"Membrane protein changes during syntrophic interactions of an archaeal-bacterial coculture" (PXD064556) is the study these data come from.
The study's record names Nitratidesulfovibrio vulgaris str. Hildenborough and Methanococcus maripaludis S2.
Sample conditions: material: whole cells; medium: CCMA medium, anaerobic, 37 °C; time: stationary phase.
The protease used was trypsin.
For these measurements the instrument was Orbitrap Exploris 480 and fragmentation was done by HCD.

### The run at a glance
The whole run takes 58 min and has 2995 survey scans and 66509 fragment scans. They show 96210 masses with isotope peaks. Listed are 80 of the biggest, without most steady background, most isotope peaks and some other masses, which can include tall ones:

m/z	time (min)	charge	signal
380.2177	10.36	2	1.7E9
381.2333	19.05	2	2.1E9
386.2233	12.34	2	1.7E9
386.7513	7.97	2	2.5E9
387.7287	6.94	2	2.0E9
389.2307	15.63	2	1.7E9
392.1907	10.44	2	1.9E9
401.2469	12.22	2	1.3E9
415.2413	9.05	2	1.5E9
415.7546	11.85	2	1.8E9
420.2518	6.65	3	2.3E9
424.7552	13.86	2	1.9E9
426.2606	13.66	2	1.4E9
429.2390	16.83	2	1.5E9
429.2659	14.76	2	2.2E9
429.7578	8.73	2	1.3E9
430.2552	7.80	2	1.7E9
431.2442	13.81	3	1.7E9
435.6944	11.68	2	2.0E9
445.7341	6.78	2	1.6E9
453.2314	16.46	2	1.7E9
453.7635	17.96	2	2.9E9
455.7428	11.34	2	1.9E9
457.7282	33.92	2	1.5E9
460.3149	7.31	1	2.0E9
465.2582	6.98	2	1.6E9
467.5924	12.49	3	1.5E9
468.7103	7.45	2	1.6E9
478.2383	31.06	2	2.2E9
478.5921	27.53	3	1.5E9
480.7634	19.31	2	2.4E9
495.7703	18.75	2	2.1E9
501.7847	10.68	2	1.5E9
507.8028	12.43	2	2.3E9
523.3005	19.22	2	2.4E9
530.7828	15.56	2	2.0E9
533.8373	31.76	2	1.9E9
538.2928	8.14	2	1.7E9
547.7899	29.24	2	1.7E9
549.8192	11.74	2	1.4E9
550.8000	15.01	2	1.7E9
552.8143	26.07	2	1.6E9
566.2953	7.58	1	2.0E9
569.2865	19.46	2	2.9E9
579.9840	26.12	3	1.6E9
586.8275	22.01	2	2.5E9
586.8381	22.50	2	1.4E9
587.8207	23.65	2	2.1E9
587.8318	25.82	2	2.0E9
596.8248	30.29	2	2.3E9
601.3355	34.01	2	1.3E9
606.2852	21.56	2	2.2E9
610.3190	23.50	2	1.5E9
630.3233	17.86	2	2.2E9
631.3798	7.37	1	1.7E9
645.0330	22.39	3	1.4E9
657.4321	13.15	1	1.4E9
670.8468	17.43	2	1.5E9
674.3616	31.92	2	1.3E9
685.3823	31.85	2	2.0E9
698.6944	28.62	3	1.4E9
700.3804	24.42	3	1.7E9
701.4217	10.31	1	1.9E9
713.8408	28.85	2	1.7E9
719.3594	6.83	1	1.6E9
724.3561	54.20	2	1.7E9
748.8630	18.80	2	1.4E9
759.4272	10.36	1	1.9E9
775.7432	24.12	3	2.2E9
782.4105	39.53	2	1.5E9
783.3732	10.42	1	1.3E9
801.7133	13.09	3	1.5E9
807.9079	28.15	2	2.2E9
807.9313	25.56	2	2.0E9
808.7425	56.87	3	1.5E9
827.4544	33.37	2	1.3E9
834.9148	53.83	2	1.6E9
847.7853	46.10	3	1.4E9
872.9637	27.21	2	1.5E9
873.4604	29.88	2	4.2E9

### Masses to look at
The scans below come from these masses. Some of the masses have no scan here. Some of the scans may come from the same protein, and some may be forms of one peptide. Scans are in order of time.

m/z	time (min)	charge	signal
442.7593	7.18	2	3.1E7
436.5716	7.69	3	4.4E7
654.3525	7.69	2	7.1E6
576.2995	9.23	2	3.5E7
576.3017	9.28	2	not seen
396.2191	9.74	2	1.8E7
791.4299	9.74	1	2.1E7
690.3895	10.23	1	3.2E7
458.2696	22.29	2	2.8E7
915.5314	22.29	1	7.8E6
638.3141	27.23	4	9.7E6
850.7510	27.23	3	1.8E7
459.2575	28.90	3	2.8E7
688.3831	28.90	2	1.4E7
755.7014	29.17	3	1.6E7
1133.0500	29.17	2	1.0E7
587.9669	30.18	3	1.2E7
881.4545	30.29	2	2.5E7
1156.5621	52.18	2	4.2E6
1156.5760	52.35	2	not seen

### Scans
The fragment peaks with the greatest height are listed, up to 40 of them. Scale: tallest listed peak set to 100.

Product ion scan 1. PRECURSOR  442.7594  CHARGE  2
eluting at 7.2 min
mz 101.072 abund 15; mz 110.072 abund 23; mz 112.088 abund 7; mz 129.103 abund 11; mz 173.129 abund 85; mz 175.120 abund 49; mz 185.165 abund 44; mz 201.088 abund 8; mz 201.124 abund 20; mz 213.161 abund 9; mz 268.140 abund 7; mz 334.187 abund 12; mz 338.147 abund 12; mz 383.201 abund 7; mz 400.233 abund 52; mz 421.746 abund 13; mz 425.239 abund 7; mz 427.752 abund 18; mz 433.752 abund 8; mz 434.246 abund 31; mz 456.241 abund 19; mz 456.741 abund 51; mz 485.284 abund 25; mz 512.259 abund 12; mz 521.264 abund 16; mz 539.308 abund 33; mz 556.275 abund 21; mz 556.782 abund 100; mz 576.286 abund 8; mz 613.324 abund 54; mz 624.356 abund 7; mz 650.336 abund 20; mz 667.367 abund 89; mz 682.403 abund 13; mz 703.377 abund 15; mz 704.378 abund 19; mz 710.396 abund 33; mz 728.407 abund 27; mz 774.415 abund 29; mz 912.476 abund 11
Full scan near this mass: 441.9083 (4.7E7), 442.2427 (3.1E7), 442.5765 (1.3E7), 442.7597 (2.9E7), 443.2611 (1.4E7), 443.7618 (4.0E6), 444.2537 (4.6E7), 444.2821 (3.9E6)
Labelled peaks: none
Best candidate: unknown

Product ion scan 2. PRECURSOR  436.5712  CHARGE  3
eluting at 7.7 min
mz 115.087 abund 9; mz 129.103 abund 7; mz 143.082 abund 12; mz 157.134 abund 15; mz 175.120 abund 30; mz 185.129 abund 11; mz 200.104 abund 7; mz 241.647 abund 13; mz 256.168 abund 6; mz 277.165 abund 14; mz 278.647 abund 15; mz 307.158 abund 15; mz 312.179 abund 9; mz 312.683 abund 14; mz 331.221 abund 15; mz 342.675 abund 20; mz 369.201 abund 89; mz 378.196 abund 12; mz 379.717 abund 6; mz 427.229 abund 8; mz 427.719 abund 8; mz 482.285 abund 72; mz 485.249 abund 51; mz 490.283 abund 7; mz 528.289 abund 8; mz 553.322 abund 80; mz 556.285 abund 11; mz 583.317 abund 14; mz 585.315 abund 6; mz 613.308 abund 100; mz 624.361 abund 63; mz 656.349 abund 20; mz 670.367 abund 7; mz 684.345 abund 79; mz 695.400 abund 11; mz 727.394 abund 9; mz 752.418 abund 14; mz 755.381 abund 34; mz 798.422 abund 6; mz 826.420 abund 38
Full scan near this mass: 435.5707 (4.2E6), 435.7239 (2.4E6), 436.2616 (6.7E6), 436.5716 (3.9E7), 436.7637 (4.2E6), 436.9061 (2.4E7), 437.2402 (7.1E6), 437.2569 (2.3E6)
Labelled peaks:
115.09  AA-CO internal
143.08  AA internal
157.13  AI-CO internal
175.12  y1
185.13  AI internal
200.10  AAG internal
241.65  y4^2
256.17  AAI internal
277.17  y5^2
278.65  b6^2
307.16  b7^2
312.18  y2
312.68  y6^2
342.68  b8^2
369.20  y3
378.20  b9^2
482.29  y4
485.25  b5
528.29  a6
553.32  y5
556.29  b6
585.32  a7
613.31  b7
624.36  y6
656.35  a8
684.35  b8
695.40  y7
752.42  y8
755.38  b9
798.42  a10
826.42  b10
Best candidate: RAAGEAGAAAIGHR
Est. probability: 99%

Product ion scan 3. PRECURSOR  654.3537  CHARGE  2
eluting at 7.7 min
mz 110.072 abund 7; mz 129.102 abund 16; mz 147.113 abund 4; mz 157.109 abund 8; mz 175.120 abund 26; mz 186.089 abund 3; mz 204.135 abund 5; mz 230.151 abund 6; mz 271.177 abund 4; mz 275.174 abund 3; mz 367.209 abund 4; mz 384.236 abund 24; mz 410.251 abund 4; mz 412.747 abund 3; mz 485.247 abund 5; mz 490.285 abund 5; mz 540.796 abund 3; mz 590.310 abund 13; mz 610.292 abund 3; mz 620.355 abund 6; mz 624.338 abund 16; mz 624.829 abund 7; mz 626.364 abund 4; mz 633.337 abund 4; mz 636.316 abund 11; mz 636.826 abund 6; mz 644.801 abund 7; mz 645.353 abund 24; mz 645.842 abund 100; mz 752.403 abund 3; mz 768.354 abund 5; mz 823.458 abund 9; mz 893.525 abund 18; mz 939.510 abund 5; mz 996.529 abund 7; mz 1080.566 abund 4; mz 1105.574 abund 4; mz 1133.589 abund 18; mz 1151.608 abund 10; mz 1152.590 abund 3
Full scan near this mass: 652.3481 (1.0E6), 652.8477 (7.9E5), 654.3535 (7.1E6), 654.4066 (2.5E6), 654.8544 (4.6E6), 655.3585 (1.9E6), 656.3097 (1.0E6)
Labelled peaks:
110.07  imm(H)
157.11  y1-H2O
175.12  y1
485.25  b5
645.35  p-H2O^2
645.84  p-NH3^2
823.46  y9
939.51  b11
996.53  b12
1080.57  y12
1133.59  b13
1151.61  y13
Best candidate: RAAGEAGAAAIGHR
Est. probability: 99%

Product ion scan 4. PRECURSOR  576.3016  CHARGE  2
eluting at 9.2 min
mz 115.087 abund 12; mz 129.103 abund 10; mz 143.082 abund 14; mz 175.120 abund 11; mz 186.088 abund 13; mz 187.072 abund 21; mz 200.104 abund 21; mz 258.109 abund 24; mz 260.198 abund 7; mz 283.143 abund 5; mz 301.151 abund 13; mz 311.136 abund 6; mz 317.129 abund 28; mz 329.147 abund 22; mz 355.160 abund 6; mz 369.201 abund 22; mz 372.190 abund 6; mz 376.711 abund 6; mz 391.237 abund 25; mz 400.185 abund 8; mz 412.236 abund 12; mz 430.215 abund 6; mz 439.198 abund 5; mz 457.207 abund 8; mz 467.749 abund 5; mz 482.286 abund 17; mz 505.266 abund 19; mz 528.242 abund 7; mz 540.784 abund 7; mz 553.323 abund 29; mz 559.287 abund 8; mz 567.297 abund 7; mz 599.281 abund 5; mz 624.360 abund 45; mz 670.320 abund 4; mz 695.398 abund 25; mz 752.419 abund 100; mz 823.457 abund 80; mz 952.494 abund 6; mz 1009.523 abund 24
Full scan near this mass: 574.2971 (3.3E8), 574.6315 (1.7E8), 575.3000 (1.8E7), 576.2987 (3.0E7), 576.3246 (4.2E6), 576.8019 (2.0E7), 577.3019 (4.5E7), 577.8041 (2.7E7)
Relative to scan 2, this peptide measures about 156.10 Da lighter. Shared peaks include that scan's y1, y3, y4, y5, y6, y7 and y8. Shifted by that mass: scan 2's b5 to 329.15 (b4 here), b6 to 400.19 (b5 here), b7 to 457.21 (b6 here), b8 to 528.24 (b7 here), b9 to 599.28 (b8 here).
Labelled peaks:
115.09  a2
143.08  b2
175.12  y1
187.07  GE internal
200.10  b3
258.11  AGE internal
301.15  a4
311.14  b4-H2O
329.15  b4
369.20  y3
372.19  a5
376.71  y8^2
400.19  b5
412.24  y9^2
439.20  b6-H2O
457.21  b6
467.75  y10-H2O^2
482.29  y4
505.27  y11^2
528.24  b7
540.78  y12^2
553.32  y5
567.30  p-H2O^2
599.28  b8
624.36  y6
670.32  b9
695.40  y7
752.42  y8
823.46  y9
952.49  y10
1009.52  y11
Best candidate: AAGEAGAAAIGHR
Est. probability: 99%

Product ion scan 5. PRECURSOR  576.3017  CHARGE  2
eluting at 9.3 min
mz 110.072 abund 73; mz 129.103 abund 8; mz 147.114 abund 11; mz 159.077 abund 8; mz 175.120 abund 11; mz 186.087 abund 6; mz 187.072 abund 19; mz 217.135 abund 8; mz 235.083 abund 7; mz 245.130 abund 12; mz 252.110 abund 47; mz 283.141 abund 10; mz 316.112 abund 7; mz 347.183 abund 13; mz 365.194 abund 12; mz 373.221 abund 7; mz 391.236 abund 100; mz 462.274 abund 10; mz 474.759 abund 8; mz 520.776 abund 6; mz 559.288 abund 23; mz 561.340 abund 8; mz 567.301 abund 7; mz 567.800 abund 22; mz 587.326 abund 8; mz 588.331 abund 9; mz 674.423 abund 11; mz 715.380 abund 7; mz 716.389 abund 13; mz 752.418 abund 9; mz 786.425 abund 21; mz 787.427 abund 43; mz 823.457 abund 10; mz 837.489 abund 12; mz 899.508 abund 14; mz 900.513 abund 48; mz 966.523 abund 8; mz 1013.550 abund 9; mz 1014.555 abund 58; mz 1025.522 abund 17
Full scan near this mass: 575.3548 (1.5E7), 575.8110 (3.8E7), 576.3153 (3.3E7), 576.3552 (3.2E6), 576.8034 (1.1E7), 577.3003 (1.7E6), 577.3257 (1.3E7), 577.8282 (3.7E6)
The same precursor as scan 4 and at about the same time. Shared peaks include that scan's y1, y8 and y9.
Labelled peaks:
110.07  imm(H)
175.12  y1
567.30  p-H2O^2
752.42  y8
823.46  y9
Best candidate: AAGEAGAAAIGHR
Est. probability: 90%
Further peaks fit a co-eluting peptide: HNIAQGNAGLR, 2+, precursor 575.81. Ions: b2 252.11, b3 365.19, y6 587.33, y7 715.38, y8 786.43, y9 899.51, y10 1013.55

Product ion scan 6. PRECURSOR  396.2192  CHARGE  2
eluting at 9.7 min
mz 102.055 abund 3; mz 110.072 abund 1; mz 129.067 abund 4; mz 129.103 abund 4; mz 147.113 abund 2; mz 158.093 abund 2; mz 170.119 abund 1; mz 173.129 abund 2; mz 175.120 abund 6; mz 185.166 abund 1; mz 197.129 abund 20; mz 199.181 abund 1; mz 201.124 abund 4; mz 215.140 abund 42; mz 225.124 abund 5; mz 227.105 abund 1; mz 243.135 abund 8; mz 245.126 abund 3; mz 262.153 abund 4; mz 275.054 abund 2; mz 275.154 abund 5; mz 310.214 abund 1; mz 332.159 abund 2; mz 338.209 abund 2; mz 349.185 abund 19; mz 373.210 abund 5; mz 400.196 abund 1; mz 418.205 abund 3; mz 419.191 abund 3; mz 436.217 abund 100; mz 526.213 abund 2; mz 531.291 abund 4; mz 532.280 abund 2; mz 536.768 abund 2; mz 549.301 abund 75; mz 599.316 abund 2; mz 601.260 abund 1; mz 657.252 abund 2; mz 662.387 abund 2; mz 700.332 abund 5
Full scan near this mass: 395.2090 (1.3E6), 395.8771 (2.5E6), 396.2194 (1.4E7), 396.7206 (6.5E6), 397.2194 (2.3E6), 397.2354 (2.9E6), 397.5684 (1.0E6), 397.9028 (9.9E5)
Labelled peaks:
102.06  a1
158.09  y1-NH3
173.13  IS-CO internal
175.12  y1
201.12  IS internal
215.14  a2
225.12  b2-H2O
243.14  b2
245.13  y2-NH3
262.15  y2
275.15  y5^2
332.16  y3-NH3
338.21  b3-H2O
349.19  y3
418.21  y4-H2O
419.19  y4-NH3
436.22  y4
531.29  y5-H2O
532.28  y5-NH3
549.30  y5
662.39  y6
Best candidate: EIISSSR
Est. probability: 99%

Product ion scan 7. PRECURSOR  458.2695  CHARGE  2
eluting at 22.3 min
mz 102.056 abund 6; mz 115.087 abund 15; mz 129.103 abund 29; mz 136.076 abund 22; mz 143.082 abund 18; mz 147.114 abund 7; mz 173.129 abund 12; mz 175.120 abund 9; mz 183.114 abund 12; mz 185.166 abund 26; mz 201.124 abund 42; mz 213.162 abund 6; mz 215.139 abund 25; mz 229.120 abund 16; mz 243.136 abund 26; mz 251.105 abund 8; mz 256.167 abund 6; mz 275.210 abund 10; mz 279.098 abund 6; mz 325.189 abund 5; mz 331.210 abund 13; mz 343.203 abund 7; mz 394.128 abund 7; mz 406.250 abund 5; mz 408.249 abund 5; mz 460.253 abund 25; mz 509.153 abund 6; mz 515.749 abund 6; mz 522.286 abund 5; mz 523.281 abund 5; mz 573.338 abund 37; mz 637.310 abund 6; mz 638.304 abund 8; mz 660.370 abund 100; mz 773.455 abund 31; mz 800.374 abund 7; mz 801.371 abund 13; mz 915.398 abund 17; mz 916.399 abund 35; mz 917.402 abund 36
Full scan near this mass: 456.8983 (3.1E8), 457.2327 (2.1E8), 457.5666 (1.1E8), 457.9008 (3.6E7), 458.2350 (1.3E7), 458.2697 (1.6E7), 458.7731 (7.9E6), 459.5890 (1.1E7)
Labelled peaks:
102.06  imm(E)
115.09  a2
143.08  b2
175.12  y1
256.17  b3
325.19  b4-H2O
331.21  y3
343.20  b4
460.25  y4
573.34  y5
660.37  y6
773.46  y7
Best candidate: AALSLEVGR
Est. probability: 99%

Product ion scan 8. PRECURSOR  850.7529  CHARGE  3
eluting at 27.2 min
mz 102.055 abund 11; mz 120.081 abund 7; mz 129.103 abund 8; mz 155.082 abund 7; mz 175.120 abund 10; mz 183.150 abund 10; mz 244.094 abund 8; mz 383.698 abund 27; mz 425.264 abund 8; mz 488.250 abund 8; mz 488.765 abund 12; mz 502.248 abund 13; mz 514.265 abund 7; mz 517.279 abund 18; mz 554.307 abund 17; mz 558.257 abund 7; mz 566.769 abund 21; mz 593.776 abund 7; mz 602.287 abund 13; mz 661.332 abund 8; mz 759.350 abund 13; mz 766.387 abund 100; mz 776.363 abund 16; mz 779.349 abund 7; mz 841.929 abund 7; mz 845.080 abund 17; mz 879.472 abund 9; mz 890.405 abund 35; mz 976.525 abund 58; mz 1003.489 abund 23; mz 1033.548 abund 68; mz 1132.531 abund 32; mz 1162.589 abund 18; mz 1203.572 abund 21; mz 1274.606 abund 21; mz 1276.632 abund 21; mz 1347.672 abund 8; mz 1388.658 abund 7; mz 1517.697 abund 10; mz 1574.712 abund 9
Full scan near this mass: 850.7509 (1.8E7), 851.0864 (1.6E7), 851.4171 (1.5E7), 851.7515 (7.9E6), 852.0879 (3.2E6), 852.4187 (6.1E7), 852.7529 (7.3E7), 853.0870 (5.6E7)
Labelled peaks:
102.06  a1
120.08  imm(F)
155.08  GP internal
175.12  y1
244.09  NE internal
383.70  y6^2
425.26  y3
488.77  y8^2
502.25  b8^2
514.27  b4
517.28  y9^2
554.31  y4
558.26  b9-NH3^2
566.77  b9^2
593.78  b10-NH3^2
602.29  b10^2
661.33  b5
759.35  b13^2
766.39  y6
776.36  b6
779.35  b14-NH3^2
845.08  p-NH3^3
879.47  y7
890.41  b7
976.53  y8
1003.49  b8
1033.55  y9
1132.53  b9
1162.59  y10
1203.57  b10
1274.61  b11
1276.63  y11
1347.67  y12
1388.66  b12
1517.70  b13
1574.71  b14
Best candidate: EREVFDNLEAANEGPLPDEHLR
Est. probability: 98%

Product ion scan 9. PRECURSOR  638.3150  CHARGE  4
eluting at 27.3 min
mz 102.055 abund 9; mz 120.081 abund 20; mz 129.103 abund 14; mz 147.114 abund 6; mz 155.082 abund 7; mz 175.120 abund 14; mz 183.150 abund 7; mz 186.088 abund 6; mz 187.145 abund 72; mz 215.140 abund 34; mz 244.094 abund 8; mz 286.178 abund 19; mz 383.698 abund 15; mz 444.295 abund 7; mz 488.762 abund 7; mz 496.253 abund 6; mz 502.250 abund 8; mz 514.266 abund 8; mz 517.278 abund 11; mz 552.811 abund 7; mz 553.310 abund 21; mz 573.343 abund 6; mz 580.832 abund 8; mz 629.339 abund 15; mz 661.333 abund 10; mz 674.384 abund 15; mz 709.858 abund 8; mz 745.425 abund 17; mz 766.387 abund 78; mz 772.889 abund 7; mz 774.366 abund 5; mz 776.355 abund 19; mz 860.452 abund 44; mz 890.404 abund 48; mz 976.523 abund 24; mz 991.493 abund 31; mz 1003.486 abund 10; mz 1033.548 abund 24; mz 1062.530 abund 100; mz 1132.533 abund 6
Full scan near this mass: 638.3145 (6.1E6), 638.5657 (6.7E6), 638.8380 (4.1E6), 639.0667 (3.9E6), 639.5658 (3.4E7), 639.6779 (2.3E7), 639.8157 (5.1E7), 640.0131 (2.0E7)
The same neutral mass as scan 8, at another charge and at about the same time. Shared peaks include scan 8's b9, y1, y6, y6^2, y8, y8^2, y9 and y9^2.
Labelled peaks:
102.06  a1
120.08  imm(F)
155.08  GP internal
175.12  y1
186.09  AN internal
244.09  NE internal
383.70  y6^2
488.76  y8^2
496.25  b4-H2O
502.25  b8^2
514.27  b4
517.28  y9^2
661.33  b5
709.86  y13^2
766.39  y6
776.36  b6
890.40  b7
976.52  y8
1003.49  b8
1033.55  y9
1132.53  b9
Best candidate: EREVFDNLEAANEGPLPDEHLR
Est. probability: 90%

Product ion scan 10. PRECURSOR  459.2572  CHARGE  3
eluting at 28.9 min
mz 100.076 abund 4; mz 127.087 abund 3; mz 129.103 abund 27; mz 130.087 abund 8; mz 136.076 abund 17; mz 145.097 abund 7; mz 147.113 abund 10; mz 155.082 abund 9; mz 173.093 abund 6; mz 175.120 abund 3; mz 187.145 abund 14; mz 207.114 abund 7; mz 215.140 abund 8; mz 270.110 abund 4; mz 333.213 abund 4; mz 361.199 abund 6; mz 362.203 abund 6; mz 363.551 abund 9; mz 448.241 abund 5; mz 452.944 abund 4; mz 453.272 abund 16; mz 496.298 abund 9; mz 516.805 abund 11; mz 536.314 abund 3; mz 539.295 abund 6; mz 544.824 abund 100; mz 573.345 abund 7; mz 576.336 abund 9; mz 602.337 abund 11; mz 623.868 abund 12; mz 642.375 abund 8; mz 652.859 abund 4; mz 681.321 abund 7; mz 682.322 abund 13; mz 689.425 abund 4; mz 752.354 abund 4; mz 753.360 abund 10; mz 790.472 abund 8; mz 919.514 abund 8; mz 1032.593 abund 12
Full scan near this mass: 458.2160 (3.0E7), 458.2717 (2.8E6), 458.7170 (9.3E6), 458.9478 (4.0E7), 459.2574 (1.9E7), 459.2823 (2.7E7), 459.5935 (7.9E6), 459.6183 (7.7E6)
Labelled peaks:
145.10  a2
155.08  b2-H2O
173.09  b2
175.12  y1
270.11  b3-H2O
363.55  y9^3
496.30  y8^2
536.31  y9-NH3^2
544.82  y9^2
602.34  y10^2
652.86  y11^2
Best candidate: ATDPGIVFRPFR
Est. probability: 90%
Further peaks fit a co-eluting peptide: KTILETLKDSVK, 3+, precursor 458.95. Ions: y1 147.11, y3 333.21, y4 448.24, y5 576.34, y6 689.43, y7 790.47, y8 919.51, y9 1032.59

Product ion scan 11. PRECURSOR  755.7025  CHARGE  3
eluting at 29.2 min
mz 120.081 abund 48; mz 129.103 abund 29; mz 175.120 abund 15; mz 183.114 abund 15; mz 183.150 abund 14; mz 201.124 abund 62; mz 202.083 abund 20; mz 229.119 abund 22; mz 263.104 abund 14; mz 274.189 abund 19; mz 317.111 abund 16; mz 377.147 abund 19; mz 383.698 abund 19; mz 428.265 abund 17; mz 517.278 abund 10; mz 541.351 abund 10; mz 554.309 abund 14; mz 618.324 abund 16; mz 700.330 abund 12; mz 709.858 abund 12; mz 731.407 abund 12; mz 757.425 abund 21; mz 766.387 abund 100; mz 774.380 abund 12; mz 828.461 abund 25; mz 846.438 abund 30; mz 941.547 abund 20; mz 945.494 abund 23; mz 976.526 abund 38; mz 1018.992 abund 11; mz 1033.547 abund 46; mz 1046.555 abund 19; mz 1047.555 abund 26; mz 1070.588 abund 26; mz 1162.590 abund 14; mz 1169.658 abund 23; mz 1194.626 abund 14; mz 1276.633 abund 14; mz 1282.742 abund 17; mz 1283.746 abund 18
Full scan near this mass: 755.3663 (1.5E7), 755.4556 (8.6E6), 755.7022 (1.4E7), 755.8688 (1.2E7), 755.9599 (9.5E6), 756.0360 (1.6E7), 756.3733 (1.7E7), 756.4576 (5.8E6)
Relative to scan 9, the neutral mass is about 285.15 Da lighter. The peaks in common include scan 9's y1, y6, y6^2, y8, y9, y9^2 and y13^2. Moved by the same mass: that scan's b4 to 229.12 (b2 here).
Labelled peaks:
120.08  imm(F)
175.12  y1
201.12  a2
229.12  b2
263.10  FD internal
377.15  FDN internal
383.70  y6^2
517.28  y9^2
554.31  y4
700.33  b6-H2O
709.86  y13^2
766.39  y6
774.38  y14^2
976.53  y8
1018.99  y18^2
1033.55  y9
1162.59  y10
1276.63  y11
Best candidate: EVFDNLEAANEGPLPDEHLR
Est. probability: 99%
Further peaks fit a co-eluting peptide: KVIVELASEIPGVR, 2+, precursor 755.46. Ions: y2 274.19, y4 428.27, y5 541.35, y7 757.43, y8 828.46, y9 941.55, y10 1070.59, y11 1169.66, y12 1282.74

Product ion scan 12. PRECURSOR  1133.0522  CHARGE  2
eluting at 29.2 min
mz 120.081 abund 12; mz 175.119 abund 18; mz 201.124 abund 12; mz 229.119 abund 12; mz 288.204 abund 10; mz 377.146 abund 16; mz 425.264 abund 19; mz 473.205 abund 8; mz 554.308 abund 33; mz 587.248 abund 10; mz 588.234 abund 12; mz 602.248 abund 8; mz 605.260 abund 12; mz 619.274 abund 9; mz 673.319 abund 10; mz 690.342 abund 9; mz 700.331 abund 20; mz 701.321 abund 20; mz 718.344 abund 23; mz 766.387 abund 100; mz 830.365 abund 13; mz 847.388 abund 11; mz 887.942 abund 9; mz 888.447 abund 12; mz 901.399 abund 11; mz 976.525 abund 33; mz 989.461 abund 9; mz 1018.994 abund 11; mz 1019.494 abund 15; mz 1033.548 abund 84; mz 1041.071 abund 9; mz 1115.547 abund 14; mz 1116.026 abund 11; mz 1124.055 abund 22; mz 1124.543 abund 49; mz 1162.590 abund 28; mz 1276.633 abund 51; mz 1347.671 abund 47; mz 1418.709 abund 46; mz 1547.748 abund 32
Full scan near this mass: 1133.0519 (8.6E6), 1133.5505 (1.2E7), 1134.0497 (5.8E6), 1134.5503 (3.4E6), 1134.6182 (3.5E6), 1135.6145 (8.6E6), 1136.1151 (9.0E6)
The same neutral mass as scan 11, at another charge and at about the same time. Shared peaks include that scan's y1, y4, y6, y8, y9, y10, y11 and y18^2.
Labelled peaks:
120.08  imm(F)
175.12  y1
201.12  a2
229.12  b2
288.20  y2
377.15  FDN internal
425.26  y3
473.21  b4-H2O
554.31  y4
587.25  b5-H2O
588.23  b5-NH3
605.26  b5
700.33  b6-H2O
701.32  b6-NH3
718.34  b6
766.39  y6
830.37  b7-NH3
847.39  b7
887.94  y16^2
888.45  y16^2 M+1
901.40  b8-NH3
976.53  y8
989.46  b9
1018.99  y18^2
1019.49  y18^2 M+1
1033.55  y9
1124.54  p-NH3^2
1162.59  y10
1276.63  y11
1347.67  y12
1418.71  y13
1547.75  y14
Best candidate: EVFDNLEAANEGPLPDEHLR
Est. probability: 99%

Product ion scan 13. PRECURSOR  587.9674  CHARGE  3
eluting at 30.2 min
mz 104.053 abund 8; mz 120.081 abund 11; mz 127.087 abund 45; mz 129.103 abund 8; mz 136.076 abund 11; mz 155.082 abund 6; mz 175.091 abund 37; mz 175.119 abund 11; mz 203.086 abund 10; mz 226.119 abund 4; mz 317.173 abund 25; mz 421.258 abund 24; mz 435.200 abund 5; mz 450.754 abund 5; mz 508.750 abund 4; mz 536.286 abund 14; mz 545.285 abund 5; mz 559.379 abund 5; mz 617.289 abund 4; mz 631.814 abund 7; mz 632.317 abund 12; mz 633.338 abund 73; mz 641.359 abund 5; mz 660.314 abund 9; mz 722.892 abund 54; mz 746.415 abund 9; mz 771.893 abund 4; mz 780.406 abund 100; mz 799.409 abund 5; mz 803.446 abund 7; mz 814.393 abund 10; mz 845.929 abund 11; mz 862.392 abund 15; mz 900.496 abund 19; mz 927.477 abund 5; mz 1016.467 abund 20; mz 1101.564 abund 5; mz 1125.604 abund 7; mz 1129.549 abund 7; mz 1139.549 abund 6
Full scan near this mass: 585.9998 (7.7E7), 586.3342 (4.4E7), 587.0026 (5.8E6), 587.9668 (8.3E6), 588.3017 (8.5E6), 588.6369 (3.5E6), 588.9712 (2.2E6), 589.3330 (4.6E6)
Labelled peaks:
104.05  imm(M)
120.08  imm(F)
127.09  PG-CO internal
136.08  imm(Y)
155.08  PG internal
175.09  a2
175.12  y1
203.09  b2
226.12  PQ internal
317.17  y5^2
421.26  y3
435.20  DYR internal
450.75  y8^2
536.29  y4
545.29  YRPQ internal
633.34  y5
641.36  y11^2
722.89  y12^2
771.89  y13-NH3^2
780.41  y13^2
803.45  y7
845.93  y14^2
862.39  b7
900.50  y8
1016.47  b9
1125.60  y10
1129.55  b10
Best candidate: AMDYRPQPGLPDVFR
Est. probability: 99%

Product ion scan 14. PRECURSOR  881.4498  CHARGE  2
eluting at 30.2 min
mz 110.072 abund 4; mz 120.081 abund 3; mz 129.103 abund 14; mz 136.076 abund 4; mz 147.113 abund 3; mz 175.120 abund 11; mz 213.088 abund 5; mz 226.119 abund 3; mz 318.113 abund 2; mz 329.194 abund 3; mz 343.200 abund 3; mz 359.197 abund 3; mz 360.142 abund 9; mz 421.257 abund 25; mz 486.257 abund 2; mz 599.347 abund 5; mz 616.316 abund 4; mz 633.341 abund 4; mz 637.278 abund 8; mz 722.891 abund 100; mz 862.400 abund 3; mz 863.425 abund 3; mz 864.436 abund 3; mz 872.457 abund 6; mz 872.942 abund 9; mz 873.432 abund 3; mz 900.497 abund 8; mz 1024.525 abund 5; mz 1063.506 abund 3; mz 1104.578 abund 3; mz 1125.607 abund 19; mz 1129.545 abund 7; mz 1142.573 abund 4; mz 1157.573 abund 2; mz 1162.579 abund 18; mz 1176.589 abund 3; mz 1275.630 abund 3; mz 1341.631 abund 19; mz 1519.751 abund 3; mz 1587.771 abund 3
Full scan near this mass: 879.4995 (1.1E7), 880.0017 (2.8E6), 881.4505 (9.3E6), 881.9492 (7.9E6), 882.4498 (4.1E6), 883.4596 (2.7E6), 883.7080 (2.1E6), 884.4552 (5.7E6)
Same neutral mass as scan 13, at another charge and at about the same time. The peaks in common include scan 13's b10, y1, y3, y5, y8, y10 and y12^2.
Labelled peaks:
120.08  imm(F)
136.08  imm(Y)
175.12  y1
213.09  PD internal
226.12  PQ internal
318.11  b3
421.26  y3
616.32  y5-NH3
633.34  y5
637.28  b5
722.89  y12^2
900.50  y8
1125.61  y10
1129.55  b10
1341.63  b12
1587.77  b14
Best candidate: AMDYRPQPGLPDVFR
Est. probability: 90%

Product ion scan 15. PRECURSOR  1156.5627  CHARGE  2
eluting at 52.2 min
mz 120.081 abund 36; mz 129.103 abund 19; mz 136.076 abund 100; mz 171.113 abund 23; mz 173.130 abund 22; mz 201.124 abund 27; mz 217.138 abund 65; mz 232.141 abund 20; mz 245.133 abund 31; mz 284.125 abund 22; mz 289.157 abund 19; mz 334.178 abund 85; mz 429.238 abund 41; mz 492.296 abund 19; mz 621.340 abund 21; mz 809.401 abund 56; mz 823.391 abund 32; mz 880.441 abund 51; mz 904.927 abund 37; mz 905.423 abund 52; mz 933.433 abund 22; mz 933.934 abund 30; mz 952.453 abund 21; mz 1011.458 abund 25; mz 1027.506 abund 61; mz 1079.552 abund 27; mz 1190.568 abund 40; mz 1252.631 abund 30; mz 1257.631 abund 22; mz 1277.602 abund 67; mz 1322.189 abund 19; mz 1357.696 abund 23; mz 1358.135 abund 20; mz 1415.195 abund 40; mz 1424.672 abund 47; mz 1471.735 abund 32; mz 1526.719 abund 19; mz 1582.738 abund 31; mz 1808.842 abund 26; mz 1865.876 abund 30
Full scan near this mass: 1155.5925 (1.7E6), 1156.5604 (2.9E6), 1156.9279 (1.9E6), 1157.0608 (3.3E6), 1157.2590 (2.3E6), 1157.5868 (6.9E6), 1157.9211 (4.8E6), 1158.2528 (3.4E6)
Labelled peaks:
120.08  imm(F)
136.08  imm(Y)
171.11  b2
232.14  y2
284.13  GPE internal
334.18  b3
492.30  y4
621.34  y5
809.40  y7
880.44  y8
904.93  y16^2
905.42  y16^2 M+1
933.43  y17^2
933.93  y17^2 M+1
1027.51  y9
1190.57  y10
1277.60  y11
1424.67  y12
1582.74  y14
1808.84  y16
1865.88  y17
Best candidate: VAYLGPEGTFSYFAGMEFLGR
Est. probability: 99%

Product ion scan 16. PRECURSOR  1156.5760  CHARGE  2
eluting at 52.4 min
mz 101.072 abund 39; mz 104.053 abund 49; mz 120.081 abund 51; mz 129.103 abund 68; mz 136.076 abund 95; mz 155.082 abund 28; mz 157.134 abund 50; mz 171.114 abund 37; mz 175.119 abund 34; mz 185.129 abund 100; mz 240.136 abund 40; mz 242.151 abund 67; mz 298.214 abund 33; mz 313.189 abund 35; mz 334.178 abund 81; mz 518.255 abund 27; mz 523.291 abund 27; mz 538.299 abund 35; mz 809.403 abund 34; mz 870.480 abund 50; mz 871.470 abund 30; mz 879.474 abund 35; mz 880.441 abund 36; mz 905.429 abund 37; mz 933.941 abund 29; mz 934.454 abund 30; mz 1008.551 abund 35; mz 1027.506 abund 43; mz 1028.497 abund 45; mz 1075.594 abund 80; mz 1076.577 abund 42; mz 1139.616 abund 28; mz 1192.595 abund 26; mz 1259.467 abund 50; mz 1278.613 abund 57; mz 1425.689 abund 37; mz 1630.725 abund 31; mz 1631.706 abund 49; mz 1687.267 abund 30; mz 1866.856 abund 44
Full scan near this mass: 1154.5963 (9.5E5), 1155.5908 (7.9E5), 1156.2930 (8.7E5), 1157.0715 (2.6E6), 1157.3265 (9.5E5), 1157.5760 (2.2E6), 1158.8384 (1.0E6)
The same precursor as scan 15 and at about the same time. Recurring here: scan 15's b2, b3, y7, y8 and y9.
Labelled peaks:
104.05  imm(M)
120.08  imm(F)
136.08  imm(Y)
171.11  b2
175.12  y1
334.18  b3
809.40  y7
880.44  y8
1027.51  y9
Best candidate: VAYLGPEGTFSYFAGMEFLGR
Est. probability: 90%

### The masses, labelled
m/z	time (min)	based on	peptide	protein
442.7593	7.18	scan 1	unknown	-
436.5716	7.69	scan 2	RAAGEAGAAAIGHR	Bifunctional chorismate mutase/prephenate dehydratase (Q72EV6)
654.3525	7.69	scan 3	RAAGEAGAAAIGHR	Bifunctional chorismate mutase/prephenate dehydratase (Q72EV6)
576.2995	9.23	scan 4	AAGEAGAAAIGHR	Bifunctional chorismate mutase/prephenate dehydratase (Q72EV6)
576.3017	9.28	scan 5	AAGEAGAAAIGHR	Bifunctional chorismate mutase/prephenate dehydratase (Q72EV6)
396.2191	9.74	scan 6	EIISSSR	Bifunctional chorismate mutase/prephenate dehydratase (Q72EV6)
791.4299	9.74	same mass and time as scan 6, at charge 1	EIISSSR	Bifunctional chorismate mutase/prephenate dehydratase (Q72EV6)
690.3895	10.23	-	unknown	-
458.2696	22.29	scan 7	AALSLEVGR	Bifunctional chorismate mutase/prephenate dehydratase (Q72EV6)
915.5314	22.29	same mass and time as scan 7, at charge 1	AALSLEVGR	Bifunctional chorismate mutase/prephenate dehydratase (Q72EV6)
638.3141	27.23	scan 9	EREVFDNLEAANEGPLPDEHLR	Bifunctional chorismate mutase/prephenate dehydratase (Q72EV6)
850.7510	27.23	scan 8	EREVFDNLEAANEGPLPDEHLR	Bifunctional chorismate mutase/prephenate dehydratase (Q72EV6)
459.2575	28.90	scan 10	ATDPGIVFRPFR	Bifunctional chorismate mutase/prephenate dehydratase (Q72EV6)
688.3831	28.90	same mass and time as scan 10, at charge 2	ATDPGIVFRPFR	Bifunctional chorismate mutase/prephenate dehydratase (Q72EV6)
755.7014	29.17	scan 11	EVFDNLEAANEGPLPDEHLR	Bifunctional chorismate mutase/prephenate dehydratase (Q72EV6)
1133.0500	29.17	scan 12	EVFDNLEAANEGPLPDEHLR	Bifunctional chorismate mutase/prephenate dehydratase (Q72EV6)
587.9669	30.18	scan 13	AMDYRPQPGLPDVFR	Bifunctional chorismate mutase/prephenate dehydratase (Q72EV6)
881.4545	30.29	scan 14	AMDYRPQPGLPDVFR	Bifunctional chorismate mutase/prephenate dehydratase (Q72EV6)
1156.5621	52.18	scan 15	VAYLGPEGTFSYFAGMEFLGR	Bifunctional chorismate mutase/prephenate dehydratase (Q72EV6)
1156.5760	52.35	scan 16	VAYLGPEGTFSYFAGMEFLGR	Bifunctional chorismate mutase/prephenate dehydratase (Q72EV6)

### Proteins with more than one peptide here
- Scans 2, 3, 4, 5, 6, 7, 8, 9, 10, 11, 12, 13, 14, 15 and 16: 9 peptides of Bifunctional chorismate mutase/prephenate dehydratase (DVU_0462, Q72EV6, Nitratidesulfovibrio vulgaris). These scans cover residues 40-48, 51-84, 89-95, 103-138 and 234-247 of its 391 residues.